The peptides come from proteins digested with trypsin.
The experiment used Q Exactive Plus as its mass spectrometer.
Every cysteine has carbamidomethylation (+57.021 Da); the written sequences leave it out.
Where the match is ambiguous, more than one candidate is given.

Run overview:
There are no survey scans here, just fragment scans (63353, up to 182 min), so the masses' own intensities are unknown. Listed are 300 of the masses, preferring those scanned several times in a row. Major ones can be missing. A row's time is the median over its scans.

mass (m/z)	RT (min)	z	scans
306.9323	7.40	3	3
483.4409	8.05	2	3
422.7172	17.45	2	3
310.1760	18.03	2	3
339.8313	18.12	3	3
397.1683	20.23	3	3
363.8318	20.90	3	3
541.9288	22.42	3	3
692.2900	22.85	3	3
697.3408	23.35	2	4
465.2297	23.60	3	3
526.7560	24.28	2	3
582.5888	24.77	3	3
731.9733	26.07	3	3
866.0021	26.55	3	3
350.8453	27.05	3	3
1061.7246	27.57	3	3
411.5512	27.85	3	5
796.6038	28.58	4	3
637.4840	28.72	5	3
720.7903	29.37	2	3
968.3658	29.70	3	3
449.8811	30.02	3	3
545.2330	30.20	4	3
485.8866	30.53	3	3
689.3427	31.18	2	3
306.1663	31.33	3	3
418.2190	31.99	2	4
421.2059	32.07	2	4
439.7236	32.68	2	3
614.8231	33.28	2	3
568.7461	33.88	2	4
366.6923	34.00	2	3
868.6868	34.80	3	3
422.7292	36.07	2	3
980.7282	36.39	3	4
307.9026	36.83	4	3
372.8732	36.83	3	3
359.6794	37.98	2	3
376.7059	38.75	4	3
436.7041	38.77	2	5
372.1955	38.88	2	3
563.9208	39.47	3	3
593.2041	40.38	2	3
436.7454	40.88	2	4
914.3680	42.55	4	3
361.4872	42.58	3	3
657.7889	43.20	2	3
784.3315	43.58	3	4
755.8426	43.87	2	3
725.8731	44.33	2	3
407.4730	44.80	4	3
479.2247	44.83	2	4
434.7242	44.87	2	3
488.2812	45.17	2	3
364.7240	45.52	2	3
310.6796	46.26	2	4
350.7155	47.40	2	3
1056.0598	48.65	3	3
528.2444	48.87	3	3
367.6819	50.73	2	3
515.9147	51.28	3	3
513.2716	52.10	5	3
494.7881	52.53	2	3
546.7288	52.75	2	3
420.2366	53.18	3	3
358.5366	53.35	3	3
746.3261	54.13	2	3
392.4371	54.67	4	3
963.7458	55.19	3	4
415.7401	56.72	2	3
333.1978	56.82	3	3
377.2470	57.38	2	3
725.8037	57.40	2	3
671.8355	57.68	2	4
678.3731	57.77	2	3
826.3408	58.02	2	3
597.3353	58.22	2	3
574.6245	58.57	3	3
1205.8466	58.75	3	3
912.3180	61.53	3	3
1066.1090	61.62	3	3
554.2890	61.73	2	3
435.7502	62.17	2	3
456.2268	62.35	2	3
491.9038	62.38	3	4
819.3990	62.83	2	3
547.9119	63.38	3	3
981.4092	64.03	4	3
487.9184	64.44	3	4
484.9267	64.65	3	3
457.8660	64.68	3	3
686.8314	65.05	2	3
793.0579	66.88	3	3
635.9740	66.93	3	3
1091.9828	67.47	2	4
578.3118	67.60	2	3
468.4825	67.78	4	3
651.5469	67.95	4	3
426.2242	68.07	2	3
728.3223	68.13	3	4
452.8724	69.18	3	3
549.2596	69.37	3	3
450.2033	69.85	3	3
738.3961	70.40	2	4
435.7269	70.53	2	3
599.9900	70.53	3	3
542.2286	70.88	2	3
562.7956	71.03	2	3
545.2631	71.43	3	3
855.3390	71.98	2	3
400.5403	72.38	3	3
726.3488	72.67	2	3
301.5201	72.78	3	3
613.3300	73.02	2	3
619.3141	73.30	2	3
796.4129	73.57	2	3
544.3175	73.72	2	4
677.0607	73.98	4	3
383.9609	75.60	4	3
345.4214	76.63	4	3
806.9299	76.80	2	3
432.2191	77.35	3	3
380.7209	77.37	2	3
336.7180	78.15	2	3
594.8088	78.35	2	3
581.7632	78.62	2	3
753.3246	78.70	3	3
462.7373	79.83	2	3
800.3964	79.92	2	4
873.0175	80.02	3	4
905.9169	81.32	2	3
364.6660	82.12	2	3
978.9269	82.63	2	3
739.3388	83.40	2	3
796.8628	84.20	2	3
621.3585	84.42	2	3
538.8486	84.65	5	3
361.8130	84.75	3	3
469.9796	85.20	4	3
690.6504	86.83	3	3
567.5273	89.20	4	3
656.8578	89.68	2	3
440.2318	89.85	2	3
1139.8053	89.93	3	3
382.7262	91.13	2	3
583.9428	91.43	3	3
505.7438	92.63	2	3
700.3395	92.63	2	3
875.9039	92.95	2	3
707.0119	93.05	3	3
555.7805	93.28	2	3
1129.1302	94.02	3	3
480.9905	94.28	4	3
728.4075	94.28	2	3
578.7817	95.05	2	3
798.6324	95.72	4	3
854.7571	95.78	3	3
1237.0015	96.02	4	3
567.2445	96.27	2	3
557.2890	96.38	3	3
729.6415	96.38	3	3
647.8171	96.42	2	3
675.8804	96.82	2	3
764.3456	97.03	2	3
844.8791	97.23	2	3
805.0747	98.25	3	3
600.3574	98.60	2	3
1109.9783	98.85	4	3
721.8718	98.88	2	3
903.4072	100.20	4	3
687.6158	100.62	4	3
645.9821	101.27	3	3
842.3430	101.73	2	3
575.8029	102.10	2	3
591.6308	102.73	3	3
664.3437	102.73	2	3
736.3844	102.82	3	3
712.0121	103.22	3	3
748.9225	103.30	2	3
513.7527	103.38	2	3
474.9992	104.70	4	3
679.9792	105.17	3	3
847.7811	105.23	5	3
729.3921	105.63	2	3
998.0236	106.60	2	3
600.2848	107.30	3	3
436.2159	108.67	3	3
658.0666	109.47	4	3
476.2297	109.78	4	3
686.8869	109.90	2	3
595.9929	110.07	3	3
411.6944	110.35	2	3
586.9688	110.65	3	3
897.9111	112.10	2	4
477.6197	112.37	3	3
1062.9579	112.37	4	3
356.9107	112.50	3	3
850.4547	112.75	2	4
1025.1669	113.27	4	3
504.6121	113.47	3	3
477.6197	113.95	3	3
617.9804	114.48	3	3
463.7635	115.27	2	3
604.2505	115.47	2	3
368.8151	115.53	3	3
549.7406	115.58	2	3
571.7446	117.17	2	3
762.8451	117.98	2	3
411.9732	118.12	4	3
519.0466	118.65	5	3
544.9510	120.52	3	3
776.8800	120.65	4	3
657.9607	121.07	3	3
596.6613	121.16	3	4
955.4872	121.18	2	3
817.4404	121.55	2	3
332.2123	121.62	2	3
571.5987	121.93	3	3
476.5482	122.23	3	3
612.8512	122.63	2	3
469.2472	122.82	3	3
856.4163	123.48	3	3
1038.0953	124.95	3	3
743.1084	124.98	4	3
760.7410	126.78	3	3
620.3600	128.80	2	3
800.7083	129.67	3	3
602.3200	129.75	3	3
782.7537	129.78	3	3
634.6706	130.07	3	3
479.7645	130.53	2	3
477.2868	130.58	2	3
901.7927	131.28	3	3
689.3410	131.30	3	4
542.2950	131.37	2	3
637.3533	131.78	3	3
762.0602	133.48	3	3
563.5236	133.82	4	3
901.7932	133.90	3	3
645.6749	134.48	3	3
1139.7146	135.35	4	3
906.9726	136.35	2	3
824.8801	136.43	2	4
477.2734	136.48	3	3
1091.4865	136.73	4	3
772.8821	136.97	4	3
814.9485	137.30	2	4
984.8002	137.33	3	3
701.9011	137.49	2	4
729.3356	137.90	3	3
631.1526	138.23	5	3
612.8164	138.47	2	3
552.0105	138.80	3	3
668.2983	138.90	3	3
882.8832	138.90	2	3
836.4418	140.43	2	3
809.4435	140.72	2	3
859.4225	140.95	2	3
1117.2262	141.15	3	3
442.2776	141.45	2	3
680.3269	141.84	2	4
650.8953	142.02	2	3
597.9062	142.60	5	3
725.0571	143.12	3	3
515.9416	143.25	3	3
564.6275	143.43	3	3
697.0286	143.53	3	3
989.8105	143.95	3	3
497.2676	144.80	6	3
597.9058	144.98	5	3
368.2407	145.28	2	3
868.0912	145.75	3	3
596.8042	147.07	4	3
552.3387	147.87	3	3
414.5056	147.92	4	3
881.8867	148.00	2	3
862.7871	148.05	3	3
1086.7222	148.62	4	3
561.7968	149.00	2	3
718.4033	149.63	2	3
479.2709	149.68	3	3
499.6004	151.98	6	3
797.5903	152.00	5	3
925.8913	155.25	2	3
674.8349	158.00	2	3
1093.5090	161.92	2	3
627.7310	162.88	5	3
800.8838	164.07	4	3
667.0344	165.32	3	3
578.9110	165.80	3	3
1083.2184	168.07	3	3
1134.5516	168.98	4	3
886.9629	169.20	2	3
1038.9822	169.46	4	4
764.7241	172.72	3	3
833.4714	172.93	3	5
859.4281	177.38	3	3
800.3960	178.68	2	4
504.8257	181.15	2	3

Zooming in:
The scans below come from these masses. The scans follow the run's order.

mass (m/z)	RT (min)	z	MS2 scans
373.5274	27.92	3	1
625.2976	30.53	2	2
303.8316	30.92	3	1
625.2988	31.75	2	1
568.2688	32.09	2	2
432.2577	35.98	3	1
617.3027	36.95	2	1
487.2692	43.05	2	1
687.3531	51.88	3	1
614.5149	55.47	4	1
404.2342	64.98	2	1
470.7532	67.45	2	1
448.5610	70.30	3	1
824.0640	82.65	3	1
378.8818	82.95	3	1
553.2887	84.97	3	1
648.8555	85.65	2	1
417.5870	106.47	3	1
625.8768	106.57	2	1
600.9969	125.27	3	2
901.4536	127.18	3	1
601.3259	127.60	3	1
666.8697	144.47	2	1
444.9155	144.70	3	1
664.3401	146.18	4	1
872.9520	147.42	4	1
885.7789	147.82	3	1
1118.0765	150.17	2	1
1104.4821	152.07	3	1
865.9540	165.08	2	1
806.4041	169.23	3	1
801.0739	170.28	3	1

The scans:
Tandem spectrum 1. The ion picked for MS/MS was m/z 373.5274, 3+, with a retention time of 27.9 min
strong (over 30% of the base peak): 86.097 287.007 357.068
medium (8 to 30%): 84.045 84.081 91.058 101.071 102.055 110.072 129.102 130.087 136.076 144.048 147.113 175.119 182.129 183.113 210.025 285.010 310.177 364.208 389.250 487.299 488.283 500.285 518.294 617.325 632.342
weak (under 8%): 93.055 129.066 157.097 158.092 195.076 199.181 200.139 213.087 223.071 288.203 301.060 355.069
Putative peptide: TTGHNSPLYK at M+1 (0.60)
Peak annotations:
y1: 147.11
y2: 310.18
y1-H2O: 129.10
y1-NH3: 130.09
imm(K-NH3): 84.08
imm(L/I): 86.10
imm(H): 110.07
imm(Y): 136.08

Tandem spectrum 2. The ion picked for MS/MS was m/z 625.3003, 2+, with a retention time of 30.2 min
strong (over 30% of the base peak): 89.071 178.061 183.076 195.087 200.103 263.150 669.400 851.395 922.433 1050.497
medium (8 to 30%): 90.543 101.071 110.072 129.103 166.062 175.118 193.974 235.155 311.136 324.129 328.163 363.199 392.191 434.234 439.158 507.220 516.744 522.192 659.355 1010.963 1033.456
Putative peptide: AQQASW(ox)QASTR (0.70)
Peak annotations:
y1: 175.12
y3: 363.20
y4: 434.23
y7: 851.40
y8: 922.43
y9: 1050.50
b2: 200.10
b3: 328.16
y9-NH3: 1033.46
y9-H2O++: 516.74
b2-NH3: 183.08
b3-NH3: 311.14
imm(Q): 101.07

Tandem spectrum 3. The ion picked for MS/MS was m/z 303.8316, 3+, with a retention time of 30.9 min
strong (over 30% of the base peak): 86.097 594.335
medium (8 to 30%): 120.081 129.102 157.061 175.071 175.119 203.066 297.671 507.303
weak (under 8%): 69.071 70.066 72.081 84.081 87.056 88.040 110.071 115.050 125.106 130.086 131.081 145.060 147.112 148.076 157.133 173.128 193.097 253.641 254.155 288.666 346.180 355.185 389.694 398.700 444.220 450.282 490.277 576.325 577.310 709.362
Putative peptide: LSDSGFKR (0.99)
Peak annotations:
y1: 175.12
y3: 450.28
y4: 507.30
y4++: 254.16
y5: 594.34
y5++: 297.67
y6: 709.36
y6++: 355.19
y7++: 398.70
y4-NH3: 490.28
y5-H2O: 576.33
y5-NH3: 577.31
y5-H2O++: 288.67
y6-H2O++: 346.18
y7-H2O++: 389.69
a2: 173.13
SG internal: 145.06
SD-CO internal: 175.07
SD internal: 203.07
imm(K-NH3): 84.08
imm(L/I): 86.10
imm(D): 88.04
imm(F): 120.08

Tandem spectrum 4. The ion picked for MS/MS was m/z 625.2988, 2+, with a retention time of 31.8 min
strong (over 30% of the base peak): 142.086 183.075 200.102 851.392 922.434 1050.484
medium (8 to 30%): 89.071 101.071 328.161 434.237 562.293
Putative peptide: AQQASW(ox)QASTR (0.75)
Peak annotations:
y4: 434.24
y5: 562.29
y7: 851.39
y8: 922.43
y9: 1050.48
b2: 200.10
b3: 328.16
b2-NH3: 183.08
imm(Q): 101.07

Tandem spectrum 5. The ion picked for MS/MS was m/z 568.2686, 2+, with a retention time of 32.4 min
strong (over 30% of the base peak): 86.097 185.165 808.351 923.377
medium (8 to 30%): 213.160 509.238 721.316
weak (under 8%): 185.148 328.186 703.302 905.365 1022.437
Putative peptide: LVDSPDCTTK (0.99)
Peak annotations:
y4: 509.24
y6: 721.32
y7: 808.35
y8: 923.38
y9: 1022.44
b2: 213.16
b3: 328.19
y6-H2O: 703.30
y8-H2O: 905.37
a2: 185.17
imm(L/I): 86.10

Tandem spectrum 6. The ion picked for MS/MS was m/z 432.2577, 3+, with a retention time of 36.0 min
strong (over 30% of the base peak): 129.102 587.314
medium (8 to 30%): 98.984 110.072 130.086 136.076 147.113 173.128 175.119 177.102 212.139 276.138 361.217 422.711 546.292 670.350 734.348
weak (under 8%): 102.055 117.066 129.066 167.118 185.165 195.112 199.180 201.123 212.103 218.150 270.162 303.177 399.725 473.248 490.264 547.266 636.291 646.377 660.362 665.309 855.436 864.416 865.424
Putative peptide: KVLVTAHGNSLR (0.90)
Peak annotations:
y1: 175.12
y5: 546.29
y8: 855.44
imm(H): 110.07

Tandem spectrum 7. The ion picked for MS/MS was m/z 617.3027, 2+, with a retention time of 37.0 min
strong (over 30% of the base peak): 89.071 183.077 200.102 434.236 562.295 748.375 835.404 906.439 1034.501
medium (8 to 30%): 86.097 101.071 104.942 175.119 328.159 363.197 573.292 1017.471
Putative peptide: AQQASWQASTR (0.99)
Peak annotations:
y1: 175.12
y3: 363.20
y4: 434.24
y5: 562.30
y6: 748.38
y7: 835.40
y8: 906.44
y9: 1034.50
b2: 200.10
b3: 328.16
y9-NH3: 1017.47
b2-NH3: 183.08
imm(Q): 101.07

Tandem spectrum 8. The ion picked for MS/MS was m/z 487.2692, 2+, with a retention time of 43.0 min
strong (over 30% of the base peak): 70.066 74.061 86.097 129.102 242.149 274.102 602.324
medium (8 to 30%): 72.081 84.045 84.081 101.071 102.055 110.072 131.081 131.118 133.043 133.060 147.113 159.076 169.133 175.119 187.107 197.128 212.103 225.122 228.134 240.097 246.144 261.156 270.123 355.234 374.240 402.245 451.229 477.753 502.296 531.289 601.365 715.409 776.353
Putative peptide: TGDVVQINK (0.99)
Peak annotations:
y1: 147.11
y2: 261.16
y3: 374.24
y4: 502.30
y5: 601.37
b2: 159.08
b3: 274.10
y1-H2O: 129.10
a1: 74.06
a2: 131.08
imm(V): 72.08
imm(Q-NH3): 84.05
imm(K-NH3): 84.08
imm(L/I): 86.10
imm(Q): 101.07

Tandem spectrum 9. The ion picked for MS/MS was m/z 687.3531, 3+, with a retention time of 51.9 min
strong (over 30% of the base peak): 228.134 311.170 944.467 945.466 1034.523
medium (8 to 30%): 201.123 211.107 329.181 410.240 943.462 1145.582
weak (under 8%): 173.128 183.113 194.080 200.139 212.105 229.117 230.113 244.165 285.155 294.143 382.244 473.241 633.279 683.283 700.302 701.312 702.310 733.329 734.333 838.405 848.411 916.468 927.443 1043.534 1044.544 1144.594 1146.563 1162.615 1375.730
Putative peptide: VENGDGINVKPVYKENER (0.45) or VENGDGLNVKPVYKENER (0.45)
Peak annotations (first sequence):
y6: 838.41
y8: 1034.52
y9: 1162.62
y11: 1375.73
y16++: 916.47
b2: 229.12
b17++: 943.46
y9-H2O: 1144.59
y9-NH3: 1145.58
b2-H2O: 211.11
a2: 201.12
GIN internal: 285.16

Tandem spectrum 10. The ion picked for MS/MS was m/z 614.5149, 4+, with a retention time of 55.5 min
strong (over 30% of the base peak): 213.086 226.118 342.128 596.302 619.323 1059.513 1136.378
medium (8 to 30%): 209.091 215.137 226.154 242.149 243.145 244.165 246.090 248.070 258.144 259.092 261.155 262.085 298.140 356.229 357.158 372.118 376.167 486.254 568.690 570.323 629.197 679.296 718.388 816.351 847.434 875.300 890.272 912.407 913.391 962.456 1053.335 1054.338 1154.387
Putative peptide: TCSCHEDYTLQPDEVSCKPK at M+1 (0.99)
Peak annotations:
y2: 244.17
y5: 619.32
y6: 718.39
y7: 847.43
y8: 962.46
y9: 1059.51
b2: 262.09
b7: 890.27
b8: 1053.34
b9: 1154.39
y2-H2O: 226.15
b9-H2O: 1136.38
b9-H2O++: 568.69
PD internal: 213.09
TL internal: 215.14
QP internal: 226.12
LQ internal: 242.15
CS internal: 248.07
PDE internal: 342.13
SCK internal: 376.17
b8 isotope: 1054.34

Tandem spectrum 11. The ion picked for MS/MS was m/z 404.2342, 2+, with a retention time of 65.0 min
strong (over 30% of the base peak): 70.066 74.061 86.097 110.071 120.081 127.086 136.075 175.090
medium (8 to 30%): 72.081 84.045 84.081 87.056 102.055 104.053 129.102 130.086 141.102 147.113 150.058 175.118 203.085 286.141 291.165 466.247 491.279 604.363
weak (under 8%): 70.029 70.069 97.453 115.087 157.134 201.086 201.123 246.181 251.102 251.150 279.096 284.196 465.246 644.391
Putative peptide: YDVALVK (0.45)
Peak annotations:
y1: 147.11
y2: 246.18
y6: 644.39
b2: 279.10
y1-H2O: 129.10
y1-NH3: 130.09
a2: 251.10
VAL internal: 284.20
DVA internal: 286.14
imm(V): 72.08
imm(K-NH3): 84.08
imm(L/I): 86.10
imm(Y): 136.08

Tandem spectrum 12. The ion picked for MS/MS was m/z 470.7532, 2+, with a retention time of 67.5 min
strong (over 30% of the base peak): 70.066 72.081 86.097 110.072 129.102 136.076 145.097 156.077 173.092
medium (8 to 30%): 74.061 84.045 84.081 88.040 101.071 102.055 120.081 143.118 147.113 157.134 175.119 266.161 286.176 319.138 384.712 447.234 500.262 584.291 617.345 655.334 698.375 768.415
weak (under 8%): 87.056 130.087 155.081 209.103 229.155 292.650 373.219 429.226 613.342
Putative peptide: TALAHKYH (0.99)
Peak annotations:
y1: 156.08
y2: 319.14
y3: 447.23
y4: 584.29
y4++: 292.65
y5: 655.33
y6: 768.42
y6++: 384.71
b2: 173.09
b3: 286.18
y3-H2O: 429.23
b2-H2O: 155.08
a1: 74.06
a2: 145.10
AH internal: 209.10
HK internal: 266.16
AHKY internal: 500.26
imm(K-NH3): 84.08
imm(L/I): 86.10
imm(H): 110.07
imm(Y): 136.08

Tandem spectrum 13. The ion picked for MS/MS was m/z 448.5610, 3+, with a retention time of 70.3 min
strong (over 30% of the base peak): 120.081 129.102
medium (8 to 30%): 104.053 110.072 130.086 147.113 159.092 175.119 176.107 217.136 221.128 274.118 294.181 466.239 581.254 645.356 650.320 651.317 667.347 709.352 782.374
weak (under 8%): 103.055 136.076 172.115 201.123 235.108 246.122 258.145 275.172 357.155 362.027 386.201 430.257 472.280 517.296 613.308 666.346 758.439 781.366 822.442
Putative peptide: FTSWIKDTM(ox)AK (0.99)
Peak annotations:
y1: 147.11
y4: 466.24
y5: 581.25
y6: 709.35
y7: 822.44
y1-H2O: 129.10
y1-NH3: 130.09
y2-NH3: 201.12
y6-CH4SO: 645.36
y7-CH4SO: 758.44
a2: 221.13
SW-CO internal: 246.12
SW internal: 274.12
imm(M): 104.05
imm(F): 120.08
imm(W): 159.09

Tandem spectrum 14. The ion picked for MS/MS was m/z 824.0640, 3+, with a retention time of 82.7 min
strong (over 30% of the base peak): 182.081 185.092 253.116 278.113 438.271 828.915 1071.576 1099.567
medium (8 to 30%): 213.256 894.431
Putative peptide: DTLKRPDSSVPSSGTAGMVETTAY (0.60)
Peak annotations:
y1: 182.08
y2: 253.12
b10: 1099.57
b17++: 828.92
b18++: 894.43
a10: 1071.58
PS internal: 185.09

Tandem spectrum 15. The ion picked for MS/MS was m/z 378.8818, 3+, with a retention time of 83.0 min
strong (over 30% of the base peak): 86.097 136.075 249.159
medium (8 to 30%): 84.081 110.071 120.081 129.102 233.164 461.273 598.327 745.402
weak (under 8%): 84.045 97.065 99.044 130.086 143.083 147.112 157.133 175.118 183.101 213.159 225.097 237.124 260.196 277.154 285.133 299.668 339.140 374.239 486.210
Putative peptide: LYIFHSNLK (0.99)
Peak annotations:
y1: 147.11
y2: 260.20
y3: 374.24
y4: 461.27
y5: 598.33
y5++: 299.67
y6: 745.40
b2: 277.15
y1-H2O: 129.10
y1-NH3: 130.09
a2: 249.16
HS internal: 225.10
FH internal: 285.13
HSN internal: 339.14
FHSN internal: 486.21
imm(K-NH3): 84.08
imm(L/I): 86.10
imm(H): 110.07
imm(F): 120.08
imm(Y): 136.08

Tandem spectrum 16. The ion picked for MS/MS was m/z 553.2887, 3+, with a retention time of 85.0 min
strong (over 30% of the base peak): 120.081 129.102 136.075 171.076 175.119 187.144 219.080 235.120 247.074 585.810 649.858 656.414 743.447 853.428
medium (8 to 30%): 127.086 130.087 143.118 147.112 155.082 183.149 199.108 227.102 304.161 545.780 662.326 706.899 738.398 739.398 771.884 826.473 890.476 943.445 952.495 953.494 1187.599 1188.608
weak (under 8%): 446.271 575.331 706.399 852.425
Putative peptide: DMIKPIEEIREER (0.90)
Peak annotations:
y1: 175.12
y2: 304.16
y9++: 585.81
y10++: 649.86
y11++: 706.40
b2: 247.07
y7-NH3: 943.45
a2: 219.08
y11++ isotope: 706.90

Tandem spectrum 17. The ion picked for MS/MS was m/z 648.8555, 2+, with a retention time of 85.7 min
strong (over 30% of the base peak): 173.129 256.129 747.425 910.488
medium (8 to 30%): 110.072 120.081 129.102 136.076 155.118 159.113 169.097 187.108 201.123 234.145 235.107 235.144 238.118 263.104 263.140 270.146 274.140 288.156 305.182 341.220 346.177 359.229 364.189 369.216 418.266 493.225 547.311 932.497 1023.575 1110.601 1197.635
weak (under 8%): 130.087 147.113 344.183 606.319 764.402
Putative peptide: VSSIYVTEIASK (0.99)
Peak annotations:
y1: 147.11
y2: 234.15
y3: 305.18
y4: 418.27
y5: 547.31
y7: 747.43
y8: 910.49
y9: 1023.58
y10: 1110.60
y11: 1197.64
b2: 187.11
b3: 274.14
y1-H2O: 129.10
y1-NH3: 130.09
y3-NH3: 288.16
b2-H2O: 169.10
b3-H2O: 256.13
b4-H2O: 369.22
a2: 159.11
SI-CO internal: 173.13
SI internal: 201.12
YV-CO internal: 235.14
YV internal: 263.14
TEI internal: 344.18
SIY-H2O internal: 346.18
SIY internal: 364.19
imm(Y): 136.08

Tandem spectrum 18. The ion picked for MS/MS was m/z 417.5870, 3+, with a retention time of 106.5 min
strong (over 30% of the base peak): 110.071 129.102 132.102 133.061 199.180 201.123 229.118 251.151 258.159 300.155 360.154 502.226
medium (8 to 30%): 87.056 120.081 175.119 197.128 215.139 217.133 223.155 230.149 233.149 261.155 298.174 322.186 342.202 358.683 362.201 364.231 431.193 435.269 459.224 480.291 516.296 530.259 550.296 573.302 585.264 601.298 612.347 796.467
Putative peptide: LLDLAIHITKN (0.98)
Peak annotations:
y1: 133.06
y2: 261.16
y3: 362.20
y5: 612.35
y7: 796.47
b3: 342.20
a2: 199.18
DLA internal: 300.16
AIH internal: 322.19
IHI internal: 364.23
LAIH internal: 435.27
HITK internal: 480.29
imm(N): 87.06
imm(H): 110.07

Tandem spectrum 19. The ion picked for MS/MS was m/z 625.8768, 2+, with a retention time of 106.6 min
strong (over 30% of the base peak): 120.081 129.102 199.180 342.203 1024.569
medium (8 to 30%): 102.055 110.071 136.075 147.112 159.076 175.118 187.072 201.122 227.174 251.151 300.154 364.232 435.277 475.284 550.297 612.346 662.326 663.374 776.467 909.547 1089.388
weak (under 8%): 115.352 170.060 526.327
Putative peptide: LLDLAIHITKN (0.99)
Peak annotations:
y4: 475.28
y5: 612.35
y8: 909.55
y9: 1024.57
b2: 227.17
b3: 342.20
b5: 526.33
b7: 776.47
a2: 199.18
IH internal: 251.15
DLA internal: 300.15
IHI internal: 364.23
imm(H): 110.07

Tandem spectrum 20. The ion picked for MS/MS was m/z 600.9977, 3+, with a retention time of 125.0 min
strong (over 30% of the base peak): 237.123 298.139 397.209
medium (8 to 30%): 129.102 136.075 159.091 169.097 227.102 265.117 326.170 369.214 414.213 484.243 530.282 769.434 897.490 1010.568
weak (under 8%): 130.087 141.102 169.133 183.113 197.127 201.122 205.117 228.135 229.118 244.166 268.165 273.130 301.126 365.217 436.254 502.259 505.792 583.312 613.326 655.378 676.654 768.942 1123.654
Putative peptide: TYLNWLLQRPGQSPK (0.99)
Peak annotations:
y2: 244.17
y6: 613.33
y7: 769.43
y8: 897.49
y9: 1010.57
y9++: 505.79
y10: 1123.65
y11++: 655.38
y13++: 768.94
b2: 265.12
y1-H2O: 129.10
y1-NH3: 130.09
a2: 237.12
LN internal: 228.14
LNW internal: 414.21
imm(Y): 136.08
imm(W): 159.09

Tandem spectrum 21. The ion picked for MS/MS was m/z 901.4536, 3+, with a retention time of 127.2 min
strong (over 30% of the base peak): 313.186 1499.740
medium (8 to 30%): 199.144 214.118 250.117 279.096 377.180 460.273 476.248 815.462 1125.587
Putative peptide: VVNYVQENEKPNYYFNLQALEK (0.90)
Peak annotations:
y4: 460.27
y7: 815.46
y9: 1125.59
y12: 1499.74
b2: 199.14
b3: 313.19
b4: 476.25
VN internal: 214.12
VNY internal: 377.18

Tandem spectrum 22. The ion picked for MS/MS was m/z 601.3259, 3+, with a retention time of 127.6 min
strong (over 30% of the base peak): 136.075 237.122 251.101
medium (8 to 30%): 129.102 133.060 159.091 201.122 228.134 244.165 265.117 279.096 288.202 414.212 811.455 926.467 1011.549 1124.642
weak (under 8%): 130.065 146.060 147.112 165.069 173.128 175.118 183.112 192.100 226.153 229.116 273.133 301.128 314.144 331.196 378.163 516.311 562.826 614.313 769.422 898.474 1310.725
Compared with scan 20, the neutral mass is about 0.98 Da heavier. Shared peaks include that scan's b2 and y2. Moved by the same mass, divided by the ion's charge: scan 20's y6 to 614.31, y8 to 898.47, y9 to 1011.55, y10 to 1124.64, y13++ to 769.42.
Putative peptide: TYLNWLLQRPGQ(deam)SPK (0.95)
Peak annotations:
y1: 147.11
y2: 244.17
y3: 331.20
y6: 614.31
y8: 898.47
y9: 1011.55
y10: 1124.64
y10++: 562.83
y11: 1310.73
y13++: 769.42
b2: 265.12
y1-H2O: 129.10
y2-H2O: 226.15
a2: 237.12
LN internal: 228.13
NW-CO internal: 273.13
NW internal: 301.13
LNW internal: 414.21
imm(Y): 136.08
imm(W): 159.09

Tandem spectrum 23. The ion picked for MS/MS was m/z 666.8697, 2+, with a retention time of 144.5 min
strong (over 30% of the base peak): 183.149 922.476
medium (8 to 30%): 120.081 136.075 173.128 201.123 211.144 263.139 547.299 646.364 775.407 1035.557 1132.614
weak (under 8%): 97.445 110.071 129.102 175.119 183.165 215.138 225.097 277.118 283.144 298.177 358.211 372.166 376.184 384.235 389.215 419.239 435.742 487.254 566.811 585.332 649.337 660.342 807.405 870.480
Putative peptide: SLPIFEVQRPF (0.99)
Peak annotations:
y2: 263.14
y3: 419.24
y4: 547.30
y5: 646.36
y6: 775.41
y7: 922.48
y8: 1035.56
y9: 1132.61
y9++: 566.81
b2: 201.12
b3: 298.18
a2: 173.13
LP-CO internal: 183.15
LP internal: 211.14
FE internal: 277.12
PIF internal: 358.21
FEV internal: 376.18
VQR internal: 384.24
PIFE internal: 487.25
imm(F): 120.08

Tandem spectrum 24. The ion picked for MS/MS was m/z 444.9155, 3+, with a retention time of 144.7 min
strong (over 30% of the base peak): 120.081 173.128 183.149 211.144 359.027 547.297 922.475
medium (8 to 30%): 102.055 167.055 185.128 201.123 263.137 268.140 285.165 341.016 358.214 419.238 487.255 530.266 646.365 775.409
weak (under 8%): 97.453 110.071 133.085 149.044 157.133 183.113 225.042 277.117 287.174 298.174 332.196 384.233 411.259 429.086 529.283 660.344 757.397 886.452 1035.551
Same neutral mass as scan 23, at another charge and at about the same time. Shared peaks include that scan's b3, y2, y3, y4, y5, y6, y7 and y8.
Putative peptide: SLPIFEVQRPF (0.99)
Peak annotations:
y2: 263.14
y3: 419.24
y4: 547.30
y5: 646.37
y6: 775.41
y7: 922.48
y8: 1035.55
b2: 201.12
b3: 298.17
b4: 411.26
y4-H2O: 529.28
y4-NH3: 530.27
y6-H2O: 757.40
b2-H2O: 183.11
a2: 173.13
LP-CO internal: 183.15
LP internal: 211.14
FE internal: 277.12
QR internal: 285.17
PIF internal: 358.21
VQR internal: 384.23
PIFE internal: 487.26
imm(E): 102.06
imm(F): 120.08

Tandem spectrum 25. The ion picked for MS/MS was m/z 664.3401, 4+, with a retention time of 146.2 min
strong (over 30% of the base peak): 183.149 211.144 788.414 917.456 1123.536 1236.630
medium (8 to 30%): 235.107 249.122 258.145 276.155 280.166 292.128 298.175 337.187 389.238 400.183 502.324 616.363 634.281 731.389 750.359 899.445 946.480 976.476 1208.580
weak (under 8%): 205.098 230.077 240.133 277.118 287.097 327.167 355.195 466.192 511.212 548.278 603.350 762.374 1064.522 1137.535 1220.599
Putative peptide: VGYQADKVDFIPISGFEGDNLIEK (0.99)
Peak annotations:
y2: 276.16
y3: 389.24
y4: 502.32
y5: 616.36
y6: 731.39
y7: 788.41
y8: 917.46
y9: 1064.52
y11: 1208.58
b6: 634.28
b7: 762.37
b9: 976.48
b10: 1123.54
b11: 1236.63
y2-H2O: 258.15
y8-H2O: 899.45
IP-CO internal: 183.15
GF internal: 205.10
IP internal: 211.14
DN internal: 230.08
FE-CO internal: 249.12
FE internal: 277.12
PIS-H2O internal: 280.17
GDN internal: 287.10
YQ internal: 292.13
PIS internal: 298.18
PISG internal: 355.20
GDNL internal: 400.18

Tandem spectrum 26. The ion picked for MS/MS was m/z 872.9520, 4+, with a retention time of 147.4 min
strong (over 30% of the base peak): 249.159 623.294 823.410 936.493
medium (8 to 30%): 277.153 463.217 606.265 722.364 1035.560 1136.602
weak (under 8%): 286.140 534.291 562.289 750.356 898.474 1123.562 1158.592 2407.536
Putative peptide: LYGEVTSPLYPKPYPSDLETTTVITVPMGYR at M+1 (0.90)
Peak annotations:
y5: 623.29
y6: 722.36
y7: 823.41
y8: 936.49
y9: 1035.56
y10: 1136.60
b2: 277.15
b4: 463.22
b5: 562.29
b10: 1123.56
y5-NH3: 606.27
a2: 249.16
a5: 534.29
GEV internal: 286.14

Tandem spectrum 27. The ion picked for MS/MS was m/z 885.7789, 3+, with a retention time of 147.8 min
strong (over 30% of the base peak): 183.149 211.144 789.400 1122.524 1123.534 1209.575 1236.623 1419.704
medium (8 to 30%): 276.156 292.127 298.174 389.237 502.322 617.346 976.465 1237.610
Compared with scan 25, this peptide measures about 0.98 Da heavier. The peaks in common include scan 25's b9, b10, b11, y2, y3 and y4. Shifted by that mass: that scan's y5 to 617.35, y7 to 789.40, y11 to 1209.58.
Putative peptide: VGYQADKVDFIPISGFEGDN(deam)LIEK (0.90)
Peak annotations:
y2: 276.16
y3: 389.24
y4: 502.32
y5: 617.35
y7: 789.40
y10: 1122.52
y11: 1209.58
y13: 1419.70
b9: 976.47
b10: 1123.53
b11: 1236.62
IP-CO internal: 183.15
IP internal: 211.14
YQ internal: 292.13
PIS internal: 298.17

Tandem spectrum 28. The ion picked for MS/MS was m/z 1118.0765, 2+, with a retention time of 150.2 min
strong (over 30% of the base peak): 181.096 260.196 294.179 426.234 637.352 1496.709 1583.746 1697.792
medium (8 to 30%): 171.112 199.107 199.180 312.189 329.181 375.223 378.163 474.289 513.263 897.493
Putative peptide: IIPTLNSPDEEEFLYVDIK (0.90)
Peak annotations:
y2: 260.20
y3: 375.22
y4: 474.29
y5: 637.35
y7: 897.49
y12: 1496.71
y13: 1583.75
y14: 1697.79
a2: 199.18
PT-CO internal: 171.11
PT-H2O internal: 181.10
PT internal: 199.11
IPT-H2O internal: 294.18
IPT internal: 312.19
TLN internal: 329.18
YVD internal: 378.16
PTLN internal: 426.23
PTLNS internal: 513.26

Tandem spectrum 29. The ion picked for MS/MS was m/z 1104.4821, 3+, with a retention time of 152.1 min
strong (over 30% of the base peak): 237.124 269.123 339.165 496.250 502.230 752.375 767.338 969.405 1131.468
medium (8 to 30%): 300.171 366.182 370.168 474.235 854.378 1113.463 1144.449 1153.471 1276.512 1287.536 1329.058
Putative peptide: unidentified

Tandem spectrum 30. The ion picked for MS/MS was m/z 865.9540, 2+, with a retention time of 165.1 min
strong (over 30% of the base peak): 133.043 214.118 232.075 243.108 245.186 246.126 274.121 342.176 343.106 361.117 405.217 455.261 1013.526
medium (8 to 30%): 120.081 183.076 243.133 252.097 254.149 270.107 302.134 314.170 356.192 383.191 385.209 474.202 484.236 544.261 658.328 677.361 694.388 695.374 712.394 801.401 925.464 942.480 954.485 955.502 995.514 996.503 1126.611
Putative peptide: VNQIGSITEAIEACLL (0.99)
Peak annotations:
y2: 245.19
y3: 405.22
b2: 214.12
b3: 342.18
b4: 455.26
b7: 712.39
b9: 942.48
b10: 1013.53
b11: 1126.61
b7-H2O: 694.39
b7-NH3: 695.37
b9-NH3: 925.46
b10-H2O: 995.51
b10-NH3: 996.50
AC internal: 232.08
NQ internal: 243.11
IE internal: 243.13
CL-CO internal: 246.13
CL internal: 274.12
TEA internal: 302.13
EAI internal: 314.17
EAC-H2O internal: 343.11
NQI internal: 356.19
EAC internal: 361.12
AIEA internal: 385.21
IEAC internal: 474.20
imm(C(cam)): 133.04

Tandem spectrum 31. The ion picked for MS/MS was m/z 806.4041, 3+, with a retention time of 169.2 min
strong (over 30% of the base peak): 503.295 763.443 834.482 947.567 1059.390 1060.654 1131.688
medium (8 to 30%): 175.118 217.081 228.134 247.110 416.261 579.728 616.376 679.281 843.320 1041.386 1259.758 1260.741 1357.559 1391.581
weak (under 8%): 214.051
Putative peptide: TM(ox)ADSSYASEVQAILAFLSLQR (0.99)
Peak annotations:
y1: 175.12
y3: 416.26
y4: 503.30
y5: 616.38
y6: 763.44
y7: 834.48
y8: 947.57
y9: 1060.65
y10: 1131.69
y11: 1259.76
b8: 843.32
b10: 1059.39
b13: 1357.56
b10-H2O: 1041.39
SE internal: 217.08
VQ internal: 228.13

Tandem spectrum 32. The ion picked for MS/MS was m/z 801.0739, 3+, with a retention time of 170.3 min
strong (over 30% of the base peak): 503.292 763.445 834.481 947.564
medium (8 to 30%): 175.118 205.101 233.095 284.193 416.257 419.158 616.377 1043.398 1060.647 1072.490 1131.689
Compared with scan 31, the neutral mass is about 15.99 Da lighter. The peaks in common include scan 31's y3, y4, y5, y6, y7, y8, y9 and y10. Moved by the same mass: that scan's b10 to 1043.40.
Putative peptide: TMADSSYASEVQAILAFLSLQR (0.99)
Peak annotations:
y1: 175.12
y3: 416.26
y4: 503.29
y5: 616.38
y6: 763.45
y7: 834.48
y8: 947.56
y9: 1060.65
y10: 1131.69
b2: 233.10
b4: 419.16
b10: 1043.40
a2: 205.10

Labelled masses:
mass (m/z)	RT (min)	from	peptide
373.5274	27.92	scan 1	TTGHNSPLYK at M+1 (uncertain)
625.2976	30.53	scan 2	AQQASW(ox)QASTR (uncertain)
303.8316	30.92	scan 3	LSDSGFKR
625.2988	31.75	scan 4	AQQASW(ox)QASTR (uncertain)
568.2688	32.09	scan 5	LVDSPDCTTK
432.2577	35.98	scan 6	KVLVTAHGNSLR
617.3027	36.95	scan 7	AQQASWQASTR
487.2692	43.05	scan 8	TGDVVQINK
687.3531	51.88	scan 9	VENGDGINVKPVYKENER (I or L uncertain)
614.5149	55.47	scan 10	TCSCHEDYTLQPDEVSCKPK at M+1
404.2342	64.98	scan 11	YDVALVK (only a guess)
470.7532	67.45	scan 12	TALAHKYH
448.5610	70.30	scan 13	FTSWIKDTM(ox)AK
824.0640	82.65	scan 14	DTLKRPDSSVPSSGTAGMVETTAY (uncertain)
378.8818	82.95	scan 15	LYIFHSNLK
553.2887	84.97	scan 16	DMIKPIEEIREER
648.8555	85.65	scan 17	VSSIYVTEIASK
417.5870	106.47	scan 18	LLDLAIHITKN
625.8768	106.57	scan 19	LLDLAIHITKN
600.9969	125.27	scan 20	TYLNWLLQRPGQSPK
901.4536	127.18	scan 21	VVNYVQENEKPNYYFNLQALEK
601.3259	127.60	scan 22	TYLNWLLQRPGQ(deam)SPK
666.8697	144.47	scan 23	SLPIFEVQRPF
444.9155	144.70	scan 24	SLPIFEVQRPF
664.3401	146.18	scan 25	VGYQADKVDFIPISGFEGDNLIEK
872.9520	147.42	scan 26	LYGEVTSPLYPKPYPSDLETTTVITVPMGYR at M+1
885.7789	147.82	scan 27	VGYQADKVDFIPISGFEGDN(deam)LIEK
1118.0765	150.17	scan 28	IIPTLNSPDEEEFLYVDIK
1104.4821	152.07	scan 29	unknown
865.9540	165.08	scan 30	VNQIGSITEAIEACLL
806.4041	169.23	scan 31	TM(ox)ADSSYASEVQAILAFLSLQR
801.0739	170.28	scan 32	TMADSSYASEVQAILAFLSLQR